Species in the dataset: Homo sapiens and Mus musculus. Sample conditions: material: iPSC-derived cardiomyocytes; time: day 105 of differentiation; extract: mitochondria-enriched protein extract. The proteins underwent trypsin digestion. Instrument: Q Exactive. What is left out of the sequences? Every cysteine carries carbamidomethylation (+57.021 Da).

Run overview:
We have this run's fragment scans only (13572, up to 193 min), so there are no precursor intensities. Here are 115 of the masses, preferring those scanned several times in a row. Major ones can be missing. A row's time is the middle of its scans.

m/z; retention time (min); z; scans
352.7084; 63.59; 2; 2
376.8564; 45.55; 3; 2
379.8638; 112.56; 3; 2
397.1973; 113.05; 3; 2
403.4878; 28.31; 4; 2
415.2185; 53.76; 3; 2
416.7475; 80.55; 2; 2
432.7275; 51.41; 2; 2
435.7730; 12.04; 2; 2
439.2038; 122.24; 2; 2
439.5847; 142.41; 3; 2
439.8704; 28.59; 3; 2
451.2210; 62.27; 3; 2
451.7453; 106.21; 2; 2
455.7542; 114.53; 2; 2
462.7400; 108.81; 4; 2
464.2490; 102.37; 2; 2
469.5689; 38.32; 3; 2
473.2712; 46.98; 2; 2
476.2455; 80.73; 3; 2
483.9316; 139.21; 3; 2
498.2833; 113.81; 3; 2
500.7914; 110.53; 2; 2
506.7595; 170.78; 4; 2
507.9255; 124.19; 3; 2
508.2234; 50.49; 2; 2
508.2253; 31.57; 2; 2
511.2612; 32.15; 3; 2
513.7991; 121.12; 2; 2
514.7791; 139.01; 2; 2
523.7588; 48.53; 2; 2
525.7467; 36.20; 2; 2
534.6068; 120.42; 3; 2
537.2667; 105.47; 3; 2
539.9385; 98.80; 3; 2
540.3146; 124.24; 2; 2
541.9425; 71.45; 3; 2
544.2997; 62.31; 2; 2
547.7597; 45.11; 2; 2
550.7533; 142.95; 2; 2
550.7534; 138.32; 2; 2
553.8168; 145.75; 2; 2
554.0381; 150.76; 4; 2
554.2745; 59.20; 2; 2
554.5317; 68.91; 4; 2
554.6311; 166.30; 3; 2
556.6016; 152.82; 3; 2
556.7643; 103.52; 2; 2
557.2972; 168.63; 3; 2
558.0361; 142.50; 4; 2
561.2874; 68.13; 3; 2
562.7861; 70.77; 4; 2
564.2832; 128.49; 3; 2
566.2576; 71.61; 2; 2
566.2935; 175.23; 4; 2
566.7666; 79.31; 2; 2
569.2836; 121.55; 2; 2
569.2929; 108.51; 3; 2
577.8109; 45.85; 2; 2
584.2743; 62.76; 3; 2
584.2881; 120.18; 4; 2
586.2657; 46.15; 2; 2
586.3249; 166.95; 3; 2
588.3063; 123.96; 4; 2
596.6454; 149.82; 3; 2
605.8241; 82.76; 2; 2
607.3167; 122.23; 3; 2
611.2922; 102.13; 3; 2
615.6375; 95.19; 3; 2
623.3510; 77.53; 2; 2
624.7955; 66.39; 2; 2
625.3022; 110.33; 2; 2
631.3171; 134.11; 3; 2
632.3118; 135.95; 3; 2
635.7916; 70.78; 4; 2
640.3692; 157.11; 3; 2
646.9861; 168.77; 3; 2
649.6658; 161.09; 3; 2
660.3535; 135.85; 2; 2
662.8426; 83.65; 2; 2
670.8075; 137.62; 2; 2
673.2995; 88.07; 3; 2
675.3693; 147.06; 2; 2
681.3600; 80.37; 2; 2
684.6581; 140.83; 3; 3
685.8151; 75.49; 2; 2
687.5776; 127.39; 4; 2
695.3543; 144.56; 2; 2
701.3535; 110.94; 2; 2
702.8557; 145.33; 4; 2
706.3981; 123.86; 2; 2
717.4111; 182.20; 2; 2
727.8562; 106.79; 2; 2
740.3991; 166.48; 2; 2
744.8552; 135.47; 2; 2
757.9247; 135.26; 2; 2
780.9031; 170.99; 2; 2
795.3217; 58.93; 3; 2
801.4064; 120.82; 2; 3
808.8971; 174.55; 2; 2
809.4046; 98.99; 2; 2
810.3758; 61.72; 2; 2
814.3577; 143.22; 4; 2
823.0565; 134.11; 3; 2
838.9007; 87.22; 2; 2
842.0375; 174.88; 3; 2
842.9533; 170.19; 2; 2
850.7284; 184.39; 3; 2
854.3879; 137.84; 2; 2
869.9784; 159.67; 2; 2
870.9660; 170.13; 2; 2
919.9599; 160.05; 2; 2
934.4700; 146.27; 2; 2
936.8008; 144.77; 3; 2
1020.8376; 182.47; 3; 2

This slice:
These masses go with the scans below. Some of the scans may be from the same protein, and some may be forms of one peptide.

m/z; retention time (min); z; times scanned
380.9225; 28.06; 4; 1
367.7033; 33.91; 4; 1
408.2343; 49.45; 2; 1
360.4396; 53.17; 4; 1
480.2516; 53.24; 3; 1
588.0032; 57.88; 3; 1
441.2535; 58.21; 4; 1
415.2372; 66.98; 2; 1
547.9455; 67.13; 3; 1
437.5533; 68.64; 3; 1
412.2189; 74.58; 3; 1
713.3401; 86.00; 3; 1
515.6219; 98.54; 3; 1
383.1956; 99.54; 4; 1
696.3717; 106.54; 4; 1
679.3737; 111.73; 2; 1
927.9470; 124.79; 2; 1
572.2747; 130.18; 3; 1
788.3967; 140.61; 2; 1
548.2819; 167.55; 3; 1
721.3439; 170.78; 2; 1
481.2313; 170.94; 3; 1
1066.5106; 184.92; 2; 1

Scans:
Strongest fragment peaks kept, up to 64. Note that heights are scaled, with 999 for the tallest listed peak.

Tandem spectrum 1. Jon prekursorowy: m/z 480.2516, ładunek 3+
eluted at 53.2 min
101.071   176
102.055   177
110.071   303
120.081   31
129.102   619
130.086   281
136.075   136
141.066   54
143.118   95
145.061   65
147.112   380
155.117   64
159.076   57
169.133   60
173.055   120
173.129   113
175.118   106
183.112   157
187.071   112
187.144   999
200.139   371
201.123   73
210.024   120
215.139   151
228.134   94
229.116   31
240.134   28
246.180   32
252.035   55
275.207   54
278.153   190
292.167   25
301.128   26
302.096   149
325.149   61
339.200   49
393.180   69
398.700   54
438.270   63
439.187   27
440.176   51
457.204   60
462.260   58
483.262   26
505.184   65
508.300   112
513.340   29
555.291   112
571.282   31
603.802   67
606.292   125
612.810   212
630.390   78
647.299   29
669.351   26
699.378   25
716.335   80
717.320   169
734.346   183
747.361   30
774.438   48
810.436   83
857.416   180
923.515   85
Assignment: TLDGELDEKYKK
How sure: secure, 99%
Marked peaks: 187.144 [a2], 129.102 [y1-18], 147.112 [y1], 130.086 [y1-17], 612.810 [y10^2], 102.055 [imm E], 215.139 [b2], 302.096 [int(DGE)], 136.075 [imm Y], 555.291 [y9^2], 923.515 [y7], 810.436 [y6], 603.802 [y10-18^2], 438.270 [y3], 462.260 [y7^2], 275.207 [y2], 339.200 [y5-18^2], 669.351 [y11^2]

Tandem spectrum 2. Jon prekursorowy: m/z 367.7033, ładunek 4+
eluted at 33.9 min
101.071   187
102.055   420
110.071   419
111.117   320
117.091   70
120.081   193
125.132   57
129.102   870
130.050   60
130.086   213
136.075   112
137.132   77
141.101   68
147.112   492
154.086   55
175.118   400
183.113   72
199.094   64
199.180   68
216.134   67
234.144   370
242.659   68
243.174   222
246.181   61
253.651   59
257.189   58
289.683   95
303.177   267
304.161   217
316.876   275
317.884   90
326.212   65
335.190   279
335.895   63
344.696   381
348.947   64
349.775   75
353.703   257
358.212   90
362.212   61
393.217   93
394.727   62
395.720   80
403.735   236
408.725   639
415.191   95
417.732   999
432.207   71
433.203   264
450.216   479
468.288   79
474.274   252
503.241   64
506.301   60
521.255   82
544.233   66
Assignment: RLPTHTQLADTSK
How sure: secure, 99%
Marked peaks: 417.732 [b7^2], 129.102 [y1-18], 408.725 [b7-18^2], 147.112 [y1], 450.216 [y4], 110.071 [imm H], 175.118 [b3-18^2], 344.696 [b6-18^2], 234.144 [y2], 335.190 [y3], 303.177 [b5^2], 353.703 [b6^2], 474.274 [b8^2], 130.086 [y1-17], 101.071 [imm Q], 521.255 [y5], 468.288 [b4], 432.207 [y4-18], 216.134 [y2-18], 503.241 [y5-18]

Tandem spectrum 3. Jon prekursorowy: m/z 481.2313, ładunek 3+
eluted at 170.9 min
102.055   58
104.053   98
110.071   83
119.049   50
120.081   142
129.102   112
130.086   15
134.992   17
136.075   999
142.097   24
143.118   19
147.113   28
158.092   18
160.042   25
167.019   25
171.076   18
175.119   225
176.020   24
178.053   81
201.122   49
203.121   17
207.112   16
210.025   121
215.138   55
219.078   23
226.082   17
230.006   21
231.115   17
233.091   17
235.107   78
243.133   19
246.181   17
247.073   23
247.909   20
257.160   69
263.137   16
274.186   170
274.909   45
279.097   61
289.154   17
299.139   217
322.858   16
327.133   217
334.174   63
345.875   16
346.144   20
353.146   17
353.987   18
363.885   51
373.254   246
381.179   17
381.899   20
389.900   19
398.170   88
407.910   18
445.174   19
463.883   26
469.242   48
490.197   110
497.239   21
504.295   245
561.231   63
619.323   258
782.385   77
Assignment: YYYAVYDMVVR
How sure: secure, 99%
Marked peaks: 136.075 [imm Y], 619.323 [y5], 373.254 [y3], 504.295 [y4], 175.119 [y1], 299.139 [a2], 327.133 [b2], 274.186 [y2], 490.197 [b3], 104.053 [imm M], 398.170 [int(YYA)], 235.107 [int(YA)], 782.385 [y6], 257.160 [y2-17], 334.174 [int(YAV)], 561.231 [b4], 279.097 [int(YD)], 247.073 [int(DM)], 219.078 [int(DM-28)], 497.239 [int(YYAV)], 346.144 [int(DMV)], 158.092 [y1-17], 203.121 [int(MV-28)], 231.115 [int(MV)], 207.112 [int(YA-28)], 263.137 [int(VY)]

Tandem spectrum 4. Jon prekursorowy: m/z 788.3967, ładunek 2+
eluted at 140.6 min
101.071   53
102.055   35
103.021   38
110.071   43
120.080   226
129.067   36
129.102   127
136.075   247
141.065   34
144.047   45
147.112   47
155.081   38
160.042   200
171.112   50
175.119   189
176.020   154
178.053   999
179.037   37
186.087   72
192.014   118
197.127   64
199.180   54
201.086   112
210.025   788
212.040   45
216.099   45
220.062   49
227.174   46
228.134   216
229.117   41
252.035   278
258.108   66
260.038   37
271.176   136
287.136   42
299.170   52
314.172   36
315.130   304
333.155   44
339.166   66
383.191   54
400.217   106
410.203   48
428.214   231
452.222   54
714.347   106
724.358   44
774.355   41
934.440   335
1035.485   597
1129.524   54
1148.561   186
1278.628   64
Assignment: IGGAEITGYYVNYR
How sure: probable, 90%
Marked peaks: 1035.485 [y8], 934.440 [y7], 315.130 [int(GGAE)], 136.075 [imm Y], 428.214 [b5], 228.134 [b3], 175.119 [y1], 1148.561 [y9], 271.176 [a4], 400.217 [a5], 714.347 [y5], 186.087 [int(GGA)], 258.108 [int(GAE)], 452.222 [y3], 299.170 [b4], 171.112 [b2], 410.203 [b5-18], 314.172 [int(AEI)], 102.055 [imm E]

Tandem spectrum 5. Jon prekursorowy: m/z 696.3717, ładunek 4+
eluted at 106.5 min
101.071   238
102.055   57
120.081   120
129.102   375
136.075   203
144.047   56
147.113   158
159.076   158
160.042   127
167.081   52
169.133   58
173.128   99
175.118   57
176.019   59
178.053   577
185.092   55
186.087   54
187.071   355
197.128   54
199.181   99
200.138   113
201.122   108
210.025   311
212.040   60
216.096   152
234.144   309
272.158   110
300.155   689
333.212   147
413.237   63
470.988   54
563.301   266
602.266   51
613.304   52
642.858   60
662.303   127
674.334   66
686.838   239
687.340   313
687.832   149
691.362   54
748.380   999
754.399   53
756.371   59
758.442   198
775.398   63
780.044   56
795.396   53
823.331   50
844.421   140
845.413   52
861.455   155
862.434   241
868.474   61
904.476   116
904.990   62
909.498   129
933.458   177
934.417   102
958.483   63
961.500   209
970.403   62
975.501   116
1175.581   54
Assignment: DALLGSKPNKPSLPSSSQNLGQTEVSK
How sure: probable, 90%
Marked peaks: 748.380 [y7], 300.155 [b3], 129.102 [y1-18], 187.071 [b2], 234.144 [y2], 563.301 [y5], 101.071 [imm Q], 961.500 [b19^2], 159.076 [a2], 147.113 [y1], 861.455 [y8], 216.096 [int(SQ)], 333.212 [y3], 975.501 [y9], 904.476 [b18^2], 272.158 [a3], 201.122 [int(SL)], 173.128 [int(SL-28)], 674.334 [y6-17], 413.237 [b4], 958.483 [y9-17], 102.055 [imm E], 185.092 [int(PS)], 186.087 [int(GQ)], 691.362 [y6], 167.081 [int(PS-18)]

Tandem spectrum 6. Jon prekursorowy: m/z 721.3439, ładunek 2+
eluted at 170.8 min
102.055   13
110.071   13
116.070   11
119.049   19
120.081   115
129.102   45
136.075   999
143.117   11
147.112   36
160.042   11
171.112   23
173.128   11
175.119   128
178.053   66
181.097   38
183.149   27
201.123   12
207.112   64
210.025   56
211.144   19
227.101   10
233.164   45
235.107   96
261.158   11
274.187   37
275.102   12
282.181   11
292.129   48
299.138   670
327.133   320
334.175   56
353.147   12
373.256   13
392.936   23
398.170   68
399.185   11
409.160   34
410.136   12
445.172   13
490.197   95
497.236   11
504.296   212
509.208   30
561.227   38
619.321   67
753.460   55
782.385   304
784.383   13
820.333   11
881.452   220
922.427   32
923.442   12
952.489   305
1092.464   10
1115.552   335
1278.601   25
The same neutral mass as scan 3, in a different charge state and at about the same time. Shared peaks include that scan's b3, b4, y1, y2, y3, y4, y5 and y6.
Assignment: YYYAVYDMVVR
How sure: secure, 99%
Marked peaks: 136.075 [imm Y], 299.138 [a2], 1115.552 [y9], 327.133 [b2], 952.489 [y8], 782.385 [y6], 881.452 [y7], 504.296 [y4], 175.119 [y1], 235.107 [int(YA)], 490.197 [b3], 398.170 [int(YYA)], 619.321 [y5], 207.112 [int(YA-28)], 334.175 [int(YAV)], 561.227 [b4], 274.187 [y2], 509.208 [int(VYDM)], 171.112 [int(AV)], 373.256 [y3], 410.136 [int(YDM)], 497.236 [int(YYAV)], 143.117 [int(AV-28)]

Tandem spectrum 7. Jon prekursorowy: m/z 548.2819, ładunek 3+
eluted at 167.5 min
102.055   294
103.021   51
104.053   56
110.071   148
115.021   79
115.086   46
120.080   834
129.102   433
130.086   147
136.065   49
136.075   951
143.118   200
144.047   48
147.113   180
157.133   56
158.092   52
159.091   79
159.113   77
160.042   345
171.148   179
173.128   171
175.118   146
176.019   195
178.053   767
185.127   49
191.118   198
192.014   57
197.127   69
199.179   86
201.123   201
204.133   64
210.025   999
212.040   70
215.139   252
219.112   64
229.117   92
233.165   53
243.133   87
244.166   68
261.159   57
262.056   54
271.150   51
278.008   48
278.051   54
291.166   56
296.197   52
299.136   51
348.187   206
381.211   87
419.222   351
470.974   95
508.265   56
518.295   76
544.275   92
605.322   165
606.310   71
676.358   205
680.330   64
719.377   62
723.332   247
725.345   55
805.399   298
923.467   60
Assignment: ELVGYYIEASVAGSGK
How sure: secure, 99%
Marked peaks: 136.075 [imm Y], 129.102 [y1-18], 419.222 [y5], 805.399 [y9], 102.055 [a1], 215.139 [a2], 348.187 [y4], 676.358 [y8], 147.113 [y1], 605.322 [y7], 130.086 [y1-17], 544.275 [b5-18], 381.211 [b4-18], 243.133 [b2], 518.295 [y6], 204.133 [y2], 291.166 [y3], 725.345 [b6]

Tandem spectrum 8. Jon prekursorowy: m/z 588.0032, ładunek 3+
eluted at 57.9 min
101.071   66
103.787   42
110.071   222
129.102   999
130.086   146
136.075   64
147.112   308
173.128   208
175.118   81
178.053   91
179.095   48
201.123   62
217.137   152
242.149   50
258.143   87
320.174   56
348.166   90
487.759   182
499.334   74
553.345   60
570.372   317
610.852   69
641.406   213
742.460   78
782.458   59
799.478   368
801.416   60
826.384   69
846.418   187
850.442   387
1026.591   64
Assignment: KVEQGPPGGIGTAAVRPK
How sure: secure, 99%
Marked peaks: 129.102 [y1-18], 850.442 [b9], 799.478 [y8], 570.372 [y5], 147.112 [y1], 641.406 [y6], 130.086 [y1-17], 742.460 [y7], 499.334 [y4], 610.852 [y13^2], 101.071 [imm Q], 1026.591 [y11], 553.345 [y5-17], 782.458 [y8-17], 320.174 [b6^2], 242.149 [int(AAV)]

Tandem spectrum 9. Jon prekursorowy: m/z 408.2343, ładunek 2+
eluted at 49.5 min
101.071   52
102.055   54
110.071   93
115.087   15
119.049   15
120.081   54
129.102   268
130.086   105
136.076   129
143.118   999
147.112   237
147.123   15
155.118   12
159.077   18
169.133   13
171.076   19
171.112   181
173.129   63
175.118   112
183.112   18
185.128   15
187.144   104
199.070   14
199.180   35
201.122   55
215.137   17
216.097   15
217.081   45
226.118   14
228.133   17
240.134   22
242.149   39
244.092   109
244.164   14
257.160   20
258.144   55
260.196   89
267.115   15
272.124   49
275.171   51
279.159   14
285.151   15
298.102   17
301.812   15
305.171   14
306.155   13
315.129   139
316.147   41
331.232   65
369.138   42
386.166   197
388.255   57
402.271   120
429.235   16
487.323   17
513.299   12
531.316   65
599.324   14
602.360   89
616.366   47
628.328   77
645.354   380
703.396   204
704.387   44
Assignment: GLNEAAIK
How sure: secure, 99%
Marked peaks: 143.118 [a2], 645.354 [y6], 129.102 [y1-18], 147.112 [y1], 386.166 [int(NEAA)], 171.112 [b2], 315.129 [int(NEA)], 402.271 [y4], 244.092 [int(NE)], 130.086 [y1-17], 260.196 [y2], 628.328 [y6-17], 531.316 [y5], 331.232 [y3], 102.055 [imm E], 272.124 [int(EAA)], 257.160 [a3], 228.133 [int(LN)], 216.097 [int(NE-28)], 185.128 [int(AI)], 513.299 [y5-18]

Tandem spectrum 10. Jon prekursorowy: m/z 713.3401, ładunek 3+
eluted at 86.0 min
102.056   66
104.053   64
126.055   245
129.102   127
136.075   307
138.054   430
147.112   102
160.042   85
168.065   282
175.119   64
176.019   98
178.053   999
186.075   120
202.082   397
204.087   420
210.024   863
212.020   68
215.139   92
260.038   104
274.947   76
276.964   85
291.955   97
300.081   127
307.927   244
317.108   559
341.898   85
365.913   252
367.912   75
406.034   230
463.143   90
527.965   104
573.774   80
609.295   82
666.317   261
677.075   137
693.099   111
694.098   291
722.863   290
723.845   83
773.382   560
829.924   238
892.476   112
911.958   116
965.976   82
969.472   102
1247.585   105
Assignment: SNDYLTLNAGSQQERDQAK
How sure: secure, 99%
Marked peaks: 773.382 [y14^2], 317.108 [b3], 202.082 [b2], 136.075 [imm Y], 722.863 [y13^2], 666.317 [y12^2], 829.924 [y15^2], 129.102 [y1-18], 300.081 [b3-17], 147.112 [y1], 463.143 [b4-17], 609.295 [y11^2], 573.774 [y10^2], 102.056 [imm E]

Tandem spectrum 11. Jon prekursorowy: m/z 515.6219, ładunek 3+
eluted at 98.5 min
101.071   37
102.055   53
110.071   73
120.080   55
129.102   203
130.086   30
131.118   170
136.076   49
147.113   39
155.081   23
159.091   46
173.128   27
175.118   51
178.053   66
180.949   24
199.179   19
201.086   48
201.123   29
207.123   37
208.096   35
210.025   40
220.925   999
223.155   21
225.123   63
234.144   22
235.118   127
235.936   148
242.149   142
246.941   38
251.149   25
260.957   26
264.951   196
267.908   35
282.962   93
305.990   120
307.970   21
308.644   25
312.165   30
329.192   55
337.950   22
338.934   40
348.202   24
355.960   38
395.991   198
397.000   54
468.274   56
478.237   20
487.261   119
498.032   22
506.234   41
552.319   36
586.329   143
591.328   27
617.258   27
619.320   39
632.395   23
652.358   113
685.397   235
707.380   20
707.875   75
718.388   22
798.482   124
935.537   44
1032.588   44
Assignment: LQAEAPHIVVGTPGR
How sure: secure, 99%
Marked peaks: 685.397 [y7], 586.329 [y6], 242.149 [b2], 798.482 [y8], 487.261 [y5], 652.358 [y13^2], 707.875 [y14-17^2], 110.071 [imm H], 225.123 [b2-17], 468.274 [y9^2], 329.192 [y3], 102.055 [imm E], 175.118 [y1], 935.537 [y9], 1032.588 [y10], 101.071 [imm Q], 552.319 [y11^2], 312.165 [y3-17], 348.202 [int(PHI)], 707.380 [y14-18^2]

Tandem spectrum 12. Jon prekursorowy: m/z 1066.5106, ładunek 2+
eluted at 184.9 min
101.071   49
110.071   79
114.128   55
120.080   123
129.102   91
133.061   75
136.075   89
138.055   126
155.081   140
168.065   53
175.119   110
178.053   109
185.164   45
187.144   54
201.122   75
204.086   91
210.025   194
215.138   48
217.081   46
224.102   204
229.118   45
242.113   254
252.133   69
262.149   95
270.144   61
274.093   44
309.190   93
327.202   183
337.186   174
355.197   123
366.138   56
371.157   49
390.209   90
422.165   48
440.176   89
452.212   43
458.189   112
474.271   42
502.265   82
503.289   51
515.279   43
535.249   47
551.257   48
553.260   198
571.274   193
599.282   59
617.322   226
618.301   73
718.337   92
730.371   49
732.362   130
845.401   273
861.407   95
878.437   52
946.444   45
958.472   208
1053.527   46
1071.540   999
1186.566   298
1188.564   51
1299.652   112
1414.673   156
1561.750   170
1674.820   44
Assignment: TDPGSIFDLDPLEDNIQSR
How sure: probable, 90%
Competing matches: TDPGSIFDIDPLEDNIQSR - outside chance, 5%
These differ only by I and L, which have the same mass.
Marked peaks (first sequence): 1071.540 [y9], 1186.566 [y10], 242.113 [int(PGS)], 958.472 [y17^2], 224.102 [int(PGS-18)], 553.260 [b6-18], 571.274 [b6], 1561.750 [y13], 1414.673 [y12], 155.081 [int(PG)], 732.362 [y6], 120.080 [imm F], 355.197 [int(PGSI)], 1299.652 [y11], 458.189 [b5], 175.119 [y1], 861.407 [y7], 262.149 [y2], 718.337 [b7], 390.209 [y3], 440.176 [b5-18], 502.265 [int(PGSIF)], 201.122 [int(SI)], 503.289 [y4], 101.071 [imm Q], 371.157 [b4], 217.081 [b2], 1053.527 [y9-18], 946.444 [b9], 229.118 [int(DL)], 1674.820 [y14]

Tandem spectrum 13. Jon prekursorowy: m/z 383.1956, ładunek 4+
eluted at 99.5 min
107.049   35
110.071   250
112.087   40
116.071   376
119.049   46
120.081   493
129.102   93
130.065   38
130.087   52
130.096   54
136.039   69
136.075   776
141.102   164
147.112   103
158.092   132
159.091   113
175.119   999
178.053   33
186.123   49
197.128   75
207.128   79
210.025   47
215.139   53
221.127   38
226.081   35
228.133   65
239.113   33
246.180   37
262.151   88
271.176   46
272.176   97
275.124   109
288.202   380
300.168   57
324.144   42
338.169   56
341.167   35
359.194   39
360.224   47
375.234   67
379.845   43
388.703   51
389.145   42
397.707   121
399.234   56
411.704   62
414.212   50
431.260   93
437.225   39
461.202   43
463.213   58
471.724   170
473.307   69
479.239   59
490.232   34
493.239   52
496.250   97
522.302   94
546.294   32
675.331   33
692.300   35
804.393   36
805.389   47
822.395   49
Assignment: MIVPFCGHIKGDR
How sure: uncertain, 40%
Marked peaks: 175.119 [y1], 120.081 [imm F], 110.071 [imm H], 471.724 [b8^2], 158.092 [y1-17], 159.091 [y4^3], 463.213 [y8-17^2], 414.212 [b11^3], 805.389 [b7], 112.087 [imm R-17]

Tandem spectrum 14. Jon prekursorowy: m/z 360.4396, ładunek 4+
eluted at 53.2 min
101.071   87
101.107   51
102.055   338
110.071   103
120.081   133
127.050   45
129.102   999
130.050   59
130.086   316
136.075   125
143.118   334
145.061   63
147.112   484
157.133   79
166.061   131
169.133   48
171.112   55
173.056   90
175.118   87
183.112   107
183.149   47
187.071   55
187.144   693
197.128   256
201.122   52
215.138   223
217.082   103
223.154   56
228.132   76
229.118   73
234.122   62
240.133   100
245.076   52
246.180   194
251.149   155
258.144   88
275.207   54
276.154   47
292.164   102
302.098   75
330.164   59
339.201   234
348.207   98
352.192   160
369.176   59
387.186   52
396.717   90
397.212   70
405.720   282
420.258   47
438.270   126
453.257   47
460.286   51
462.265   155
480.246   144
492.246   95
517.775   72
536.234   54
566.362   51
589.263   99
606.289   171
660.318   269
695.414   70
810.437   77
Same neutral mass as scan 1, at another charge and at about the same time. Recurring here: scan 1's b2, y1, y2, y3, y6 and y7^2.
Assignment: TLDGELDEKYKK
How sure: secure, 99%
Marked peaks: 129.102 [y1-18], 187.144 [a2], 147.112 [y1], 102.055 [imm E], 130.086 [y1-17], 405.720 [y6^2], 197.128 [b2-18], 339.201 [y5-18^2], 215.138 [b2], 462.265 [y7^2], 438.270 [y3], 136.075 [imm Y], 217.082 [int(DE-28)], 292.164 [int(KY)], 240.133 [int(EK-18)], 348.207 [y5^2], 396.717 [y6-18^2], 173.056 [int(DG)], 258.144 [int(EK)], 810.437 [y6], 302.098 [int(DGE)], 229.118 [int(LD)], 517.775 [y8-18^2], 397.212 [y6-17^2], 695.414 [y5], 145.061 [int(DG-28)], 330.164 [b3], 369.176 [b4-18], 187.071 [int(GE)], 275.207 [y2], 536.234 [int(DEKY)], 245.076 [int(DE)], 201.122 [int(LD-28)], 387.186 [b4], 101.107 [imm K], 566.362 [y4], 453.257 [y7-18^2], 420.258 [y3-18]

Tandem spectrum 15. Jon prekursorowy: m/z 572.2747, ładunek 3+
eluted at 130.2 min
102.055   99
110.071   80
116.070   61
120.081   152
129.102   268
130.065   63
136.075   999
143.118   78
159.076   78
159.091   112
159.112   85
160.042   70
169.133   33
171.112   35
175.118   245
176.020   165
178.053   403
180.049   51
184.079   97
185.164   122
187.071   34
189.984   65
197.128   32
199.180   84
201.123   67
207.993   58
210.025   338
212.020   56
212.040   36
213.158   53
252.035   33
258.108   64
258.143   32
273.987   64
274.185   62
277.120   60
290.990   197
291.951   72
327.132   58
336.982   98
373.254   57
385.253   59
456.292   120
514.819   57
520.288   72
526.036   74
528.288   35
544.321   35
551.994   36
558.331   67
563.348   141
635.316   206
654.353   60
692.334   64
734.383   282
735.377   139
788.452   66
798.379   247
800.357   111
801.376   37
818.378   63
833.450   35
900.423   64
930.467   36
Relative to scan 6, this peptide measures about 273.13 Da heavier. The peaks in common include scan 6's y1, y2 and y3.
Assignment: EKYYYAVYDM[+15.9949]VVR
How sure: secure, 98%
Marked peaks: 136.075 [imm Y], 734.383 [y6-64], 798.379 [y6], 175.118 [y1], 635.316 [y5], 456.292 [y4-64], 800.357 [b6-18], 102.055 [a1], 520.288 [y4], 274.185 [y2], 373.254 [y3], 833.450 [y7-64], 258.143 [b2]

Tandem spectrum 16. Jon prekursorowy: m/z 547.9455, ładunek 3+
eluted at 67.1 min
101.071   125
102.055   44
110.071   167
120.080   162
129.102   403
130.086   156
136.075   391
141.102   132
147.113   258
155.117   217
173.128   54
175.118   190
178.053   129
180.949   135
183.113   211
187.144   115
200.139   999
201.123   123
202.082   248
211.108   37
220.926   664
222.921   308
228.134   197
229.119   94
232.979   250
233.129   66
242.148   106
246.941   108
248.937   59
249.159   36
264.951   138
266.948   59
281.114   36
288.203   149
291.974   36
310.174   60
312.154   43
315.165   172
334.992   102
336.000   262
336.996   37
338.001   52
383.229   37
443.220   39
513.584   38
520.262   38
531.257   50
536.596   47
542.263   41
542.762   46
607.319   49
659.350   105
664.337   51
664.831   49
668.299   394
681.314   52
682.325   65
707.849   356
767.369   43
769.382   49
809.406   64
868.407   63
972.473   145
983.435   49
Assignment: NISNLQYKEQNYK
How sure: secure, 99%
Marked peaks: 200.139 [a2], 129.102 [y1-18], 136.075 [imm Y], 707.849 [y11^2], 147.113 [y1], 228.134 [b2], 315.165 [b3], 130.086 [y1-17], 972.473 [y7], 101.071 [imm Q], 809.406 [y6], 310.174 [y2], 681.314 [y5], 664.337 [y10^2], 607.319 [y9^2], 102.055 [imm E], 542.263 [precursor-17^3], 443.220 [int(SNLQ)], 211.108 [b2-17]

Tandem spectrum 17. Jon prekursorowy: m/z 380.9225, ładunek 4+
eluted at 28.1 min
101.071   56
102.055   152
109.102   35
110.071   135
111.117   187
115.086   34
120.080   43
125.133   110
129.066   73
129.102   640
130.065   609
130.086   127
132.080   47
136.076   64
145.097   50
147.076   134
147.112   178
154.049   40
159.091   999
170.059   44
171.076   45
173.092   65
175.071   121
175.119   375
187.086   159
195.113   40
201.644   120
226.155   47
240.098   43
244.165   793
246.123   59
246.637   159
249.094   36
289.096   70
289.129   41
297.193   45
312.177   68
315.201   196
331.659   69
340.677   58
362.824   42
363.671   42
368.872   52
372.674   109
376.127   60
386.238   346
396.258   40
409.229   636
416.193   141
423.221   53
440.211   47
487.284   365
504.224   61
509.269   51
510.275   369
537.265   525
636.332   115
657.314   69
Assignment: KCQSWSSM[+15.9949]TPHR
How sure: secure, 99%
Marked peaks: 159.091 [imm W], 409.229 [y3], 175.119 [y1], 510.275 [y4], 246.637 [y4-18^2], 416.193 [y7^2], 110.071 [imm H], 372.674 [y6^2], 657.314 [y5], 312.177 [y2], 504.224 [b4], 376.127 [int(CQS)], 340.677 [y6-64^2], 101.071 [imm Q], 363.671 [y6-18^2], 289.129 [b2]

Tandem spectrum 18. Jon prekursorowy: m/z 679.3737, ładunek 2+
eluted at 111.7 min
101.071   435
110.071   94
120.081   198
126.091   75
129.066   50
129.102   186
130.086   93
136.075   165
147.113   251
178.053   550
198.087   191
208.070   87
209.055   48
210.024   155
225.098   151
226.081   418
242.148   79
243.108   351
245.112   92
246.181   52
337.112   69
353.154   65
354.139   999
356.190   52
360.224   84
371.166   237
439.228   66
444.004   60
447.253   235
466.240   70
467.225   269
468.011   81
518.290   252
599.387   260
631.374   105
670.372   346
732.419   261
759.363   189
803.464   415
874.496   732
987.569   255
Assignment: QNQLAATLASNVK
How sure: secure, 99%
Marked peaks: 354.139 [b3-17], 874.496 [y9], 101.071 [a1], 226.081 [b2-17], 803.464 [y8], 243.108 [b2], 670.372 [precursor-18^2], 467.225 [b4-17], 732.419 [y7], 987.569 [y10], 518.290 [y5], 147.113 [y1], 371.166 [b3], 447.253 [y4], 129.102 [y1-18], 225.098 [b2-18], 631.374 [y6], 130.086 [y1-17], 360.224 [y3], 242.148 [int(QL)], 466.240 [b4-18], 353.154 [b3-18], 356.190 [int(NQL)], 246.181 [y2]

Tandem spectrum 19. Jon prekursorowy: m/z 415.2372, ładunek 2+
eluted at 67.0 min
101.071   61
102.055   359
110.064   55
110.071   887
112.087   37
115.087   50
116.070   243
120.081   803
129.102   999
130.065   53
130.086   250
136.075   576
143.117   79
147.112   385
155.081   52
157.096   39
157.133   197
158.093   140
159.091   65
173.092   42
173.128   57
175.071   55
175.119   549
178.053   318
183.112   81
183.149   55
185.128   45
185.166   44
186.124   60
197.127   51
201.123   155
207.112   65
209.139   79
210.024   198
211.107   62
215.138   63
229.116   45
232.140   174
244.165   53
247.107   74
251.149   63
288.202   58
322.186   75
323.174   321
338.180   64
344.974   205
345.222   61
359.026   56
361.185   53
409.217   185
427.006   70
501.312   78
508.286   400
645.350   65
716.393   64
Assignment: IAHSVFR
How sure: secure, 98%
Marked peaks: 110.071 [imm H], 120.081 [imm F], 175.119 [y1], 508.286 [b5], 323.174 [y5^2], 157.133 [a2], 409.217 [b4], 158.093 [y1-17], 322.186 [b3], 645.350 [y5], 185.128 [b2], 112.087 [imm R-17]

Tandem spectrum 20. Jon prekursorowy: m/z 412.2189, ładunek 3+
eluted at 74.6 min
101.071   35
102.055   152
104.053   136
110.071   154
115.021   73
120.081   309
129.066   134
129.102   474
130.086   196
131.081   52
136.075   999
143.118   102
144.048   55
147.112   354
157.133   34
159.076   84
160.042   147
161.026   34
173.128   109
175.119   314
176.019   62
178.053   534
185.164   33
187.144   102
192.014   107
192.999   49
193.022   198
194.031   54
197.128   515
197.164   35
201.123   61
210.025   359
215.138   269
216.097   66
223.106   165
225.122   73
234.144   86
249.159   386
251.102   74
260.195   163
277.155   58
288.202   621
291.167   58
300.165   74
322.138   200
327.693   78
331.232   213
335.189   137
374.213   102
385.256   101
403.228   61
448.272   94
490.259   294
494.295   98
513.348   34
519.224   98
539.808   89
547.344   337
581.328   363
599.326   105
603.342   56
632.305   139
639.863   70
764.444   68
Assignment: KCTELISDIR
How sure: probable, 90%
Marked peaks: 288.202 [y2], 175.119 [y1], 490.259 [y4], 102.055 [imm E], 632.305 [b5], 519.224 [b4], 403.228 [y3], 603.342 [y5]

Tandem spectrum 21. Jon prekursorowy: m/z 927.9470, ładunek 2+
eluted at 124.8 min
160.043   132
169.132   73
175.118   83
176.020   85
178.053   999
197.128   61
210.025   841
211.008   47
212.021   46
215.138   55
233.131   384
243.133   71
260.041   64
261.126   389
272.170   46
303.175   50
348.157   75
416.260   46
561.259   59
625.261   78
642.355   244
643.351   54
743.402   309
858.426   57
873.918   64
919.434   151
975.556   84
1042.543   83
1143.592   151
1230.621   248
Assignment: M[+15.9949]LSNYSTIADTPEIQR
How sure: secure, 99%
Marked peaks: 261.126 [b2], 233.131 [a2], 743.402 [y6], 1230.621 [y11], 642.355 [y5], 1143.592 [y10], 919.434 [precursor-17^2], 175.118 [y1], 1042.543 [y9], 625.261 [b5], 348.157 [b3], 243.133 [int(EI)], 197.128 [b2-64], 858.426 [y7], 215.138 [int(TI)], 303.175 [y2], 416.260 [y3]

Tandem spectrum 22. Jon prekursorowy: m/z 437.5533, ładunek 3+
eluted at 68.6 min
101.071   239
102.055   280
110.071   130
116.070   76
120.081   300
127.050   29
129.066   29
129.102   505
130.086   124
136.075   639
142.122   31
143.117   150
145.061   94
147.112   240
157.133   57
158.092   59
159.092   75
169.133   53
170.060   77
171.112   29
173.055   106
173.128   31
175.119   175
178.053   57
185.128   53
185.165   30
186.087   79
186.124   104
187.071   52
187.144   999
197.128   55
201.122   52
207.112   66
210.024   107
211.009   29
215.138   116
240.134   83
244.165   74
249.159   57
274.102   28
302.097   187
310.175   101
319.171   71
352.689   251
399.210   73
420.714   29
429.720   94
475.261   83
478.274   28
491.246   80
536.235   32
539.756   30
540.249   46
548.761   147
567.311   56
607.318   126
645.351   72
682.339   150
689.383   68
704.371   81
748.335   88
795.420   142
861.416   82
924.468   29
Compared with scan 14, this peptide measures about 128.09 Da lighter. Recurring here: scan 14's b2 and y1. Shifted by that mass: scan 14's y3 to 310.175 (y2 here), y5 to 567.311 (y4 here), y6 to 682.339 (y5 here).
Assignment: TLDGELDEKYK
How sure: secure, 99%
Marked peaks: 187.144 [a2], 136.075 [imm Y], 129.102 [y1-18], 102.055 [imm E], 147.112 [y1], 302.097 [int(DGE)], 682.339 [y5], 548.761 [y9^2], 795.420 [y6], 130.086 [y1-17], 215.138 [b2], 310.175 [y2], 491.246 [y8^2], 567.311 [y4], 197.128 [b2-18], 540.249 [y9-17^2], 536.235 [int(DEKY)], 539.756 [y9-18^2], 924.468 [y7]

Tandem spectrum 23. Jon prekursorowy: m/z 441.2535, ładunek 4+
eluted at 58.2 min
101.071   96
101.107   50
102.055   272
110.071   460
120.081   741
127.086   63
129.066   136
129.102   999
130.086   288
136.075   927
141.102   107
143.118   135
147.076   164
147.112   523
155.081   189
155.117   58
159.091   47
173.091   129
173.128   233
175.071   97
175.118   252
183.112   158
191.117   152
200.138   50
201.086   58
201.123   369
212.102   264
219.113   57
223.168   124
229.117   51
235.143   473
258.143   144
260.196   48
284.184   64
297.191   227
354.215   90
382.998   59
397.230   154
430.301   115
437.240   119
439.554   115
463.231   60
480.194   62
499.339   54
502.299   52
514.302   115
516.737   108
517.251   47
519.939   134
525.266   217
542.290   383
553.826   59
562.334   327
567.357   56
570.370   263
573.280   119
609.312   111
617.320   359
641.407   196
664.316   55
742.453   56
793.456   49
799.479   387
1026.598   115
Same neutral mass as scan 8, in a different charge state and at about the same time. Recurring here: that scan's y1, y4, y5, y6, y7, y8 and y11.
Assignment: KVEQGPPGGIGTAAVRPK
How sure: secure, 99%
Marked peaks: 129.102 [y1-18], 147.112 [y1], 799.479 [y8], 542.290 [b5], 562.334 [y12^2], 130.086 [y1-17], 102.055 [imm E], 212.102 [int(PGG)], 570.370 [y5], 525.266 [b5-17], 641.407 [y6], 1026.598 [y11], 101.071 [imm Q], 553.826 [y12-17^2], 742.453 [y7], 499.339 [y4], 101.107 [a1]

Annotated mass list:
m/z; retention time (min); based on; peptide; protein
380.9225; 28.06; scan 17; KCQSWSSM[+15.9949]TPHR; PLG
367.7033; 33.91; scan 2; RLPTHTQLADTSK; MLIP
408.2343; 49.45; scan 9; GLNEAAIK; MYOM1
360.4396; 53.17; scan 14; TLDGELDEKYKK; LAMB1
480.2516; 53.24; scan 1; TLDGELDEKYKK; LAMB1
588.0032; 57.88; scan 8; KVEQGPPGGIGTAAVRPK; MLIP
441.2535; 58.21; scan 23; KVEQGPPGGIGTAAVRPK; MLIP
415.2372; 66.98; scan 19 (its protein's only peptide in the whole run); IAHSVFR; Slc27a1 (rests on one peptide)
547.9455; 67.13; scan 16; NISNLQYKEQNYK; NEBL
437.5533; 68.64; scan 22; TLDGELDEKYK; LAMB1
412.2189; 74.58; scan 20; KCTELISDIR; NEBL
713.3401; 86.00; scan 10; SNDYLTLNAGSQQERDQAK; MLIP
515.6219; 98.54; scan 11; LQAEAPHIVVGTPGR; EIF4A2
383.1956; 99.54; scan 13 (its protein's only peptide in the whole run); MIVPFCGHIKGDR (only a guess); Galectin (E9QAC6), if the peptide is right (rests on one peptide)
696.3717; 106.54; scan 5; DALLGSKPNKPSLPSSSQNLGQTEVSK; MYOM1
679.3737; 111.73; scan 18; QNQLAATLASNVK; NEBL
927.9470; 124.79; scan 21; M[+15.9949]LSNYSTIADTPEIQR; NEBL
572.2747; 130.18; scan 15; EKYYYAVYDM[+15.9949]VVR; LAMB1
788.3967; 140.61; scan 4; IGGAEITGYYVNYR; MYOM1
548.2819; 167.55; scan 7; ELVGYYIEASVAGSGK; MYOM1
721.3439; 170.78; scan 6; YYYAVYDMVVR; LAMB1
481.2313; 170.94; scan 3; YYYAVYDMVVR; LAMB1
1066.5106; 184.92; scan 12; TDPGSIFDLDPLEDNIQSR; NEBL

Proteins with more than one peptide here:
- Scans 1, 3, 6, 14, 15 and 22: 4 peptides of Laminin subunit beta-1 (LAMB1, P07942). These scans cover residues 256-268 and 1689-1700 of its 1786 residues.
- Scans 2, 8, 10 and 23: 3 peptides of Muscular LMNA-interacting protein (MLIP, Q5VWP3). These scans cover residues 53-65, 87-105 and 156-173 of its 993 residues.
- Scans 4, 5, 7 and 9: 4 peptides of Myomesin-1 (MYOM1, P52179). These scans cover residues 767-782, 872-898, 960-973 and 1089-1096 of its 1685 residues.
- Scans 12, 16, 18, 20 and 21: 5 peptides of Nebulette (NEBL, O76041). These scans cover residues 44-53, 256-268, 567-582, 651-663 and 846-864 of its 1014 residues.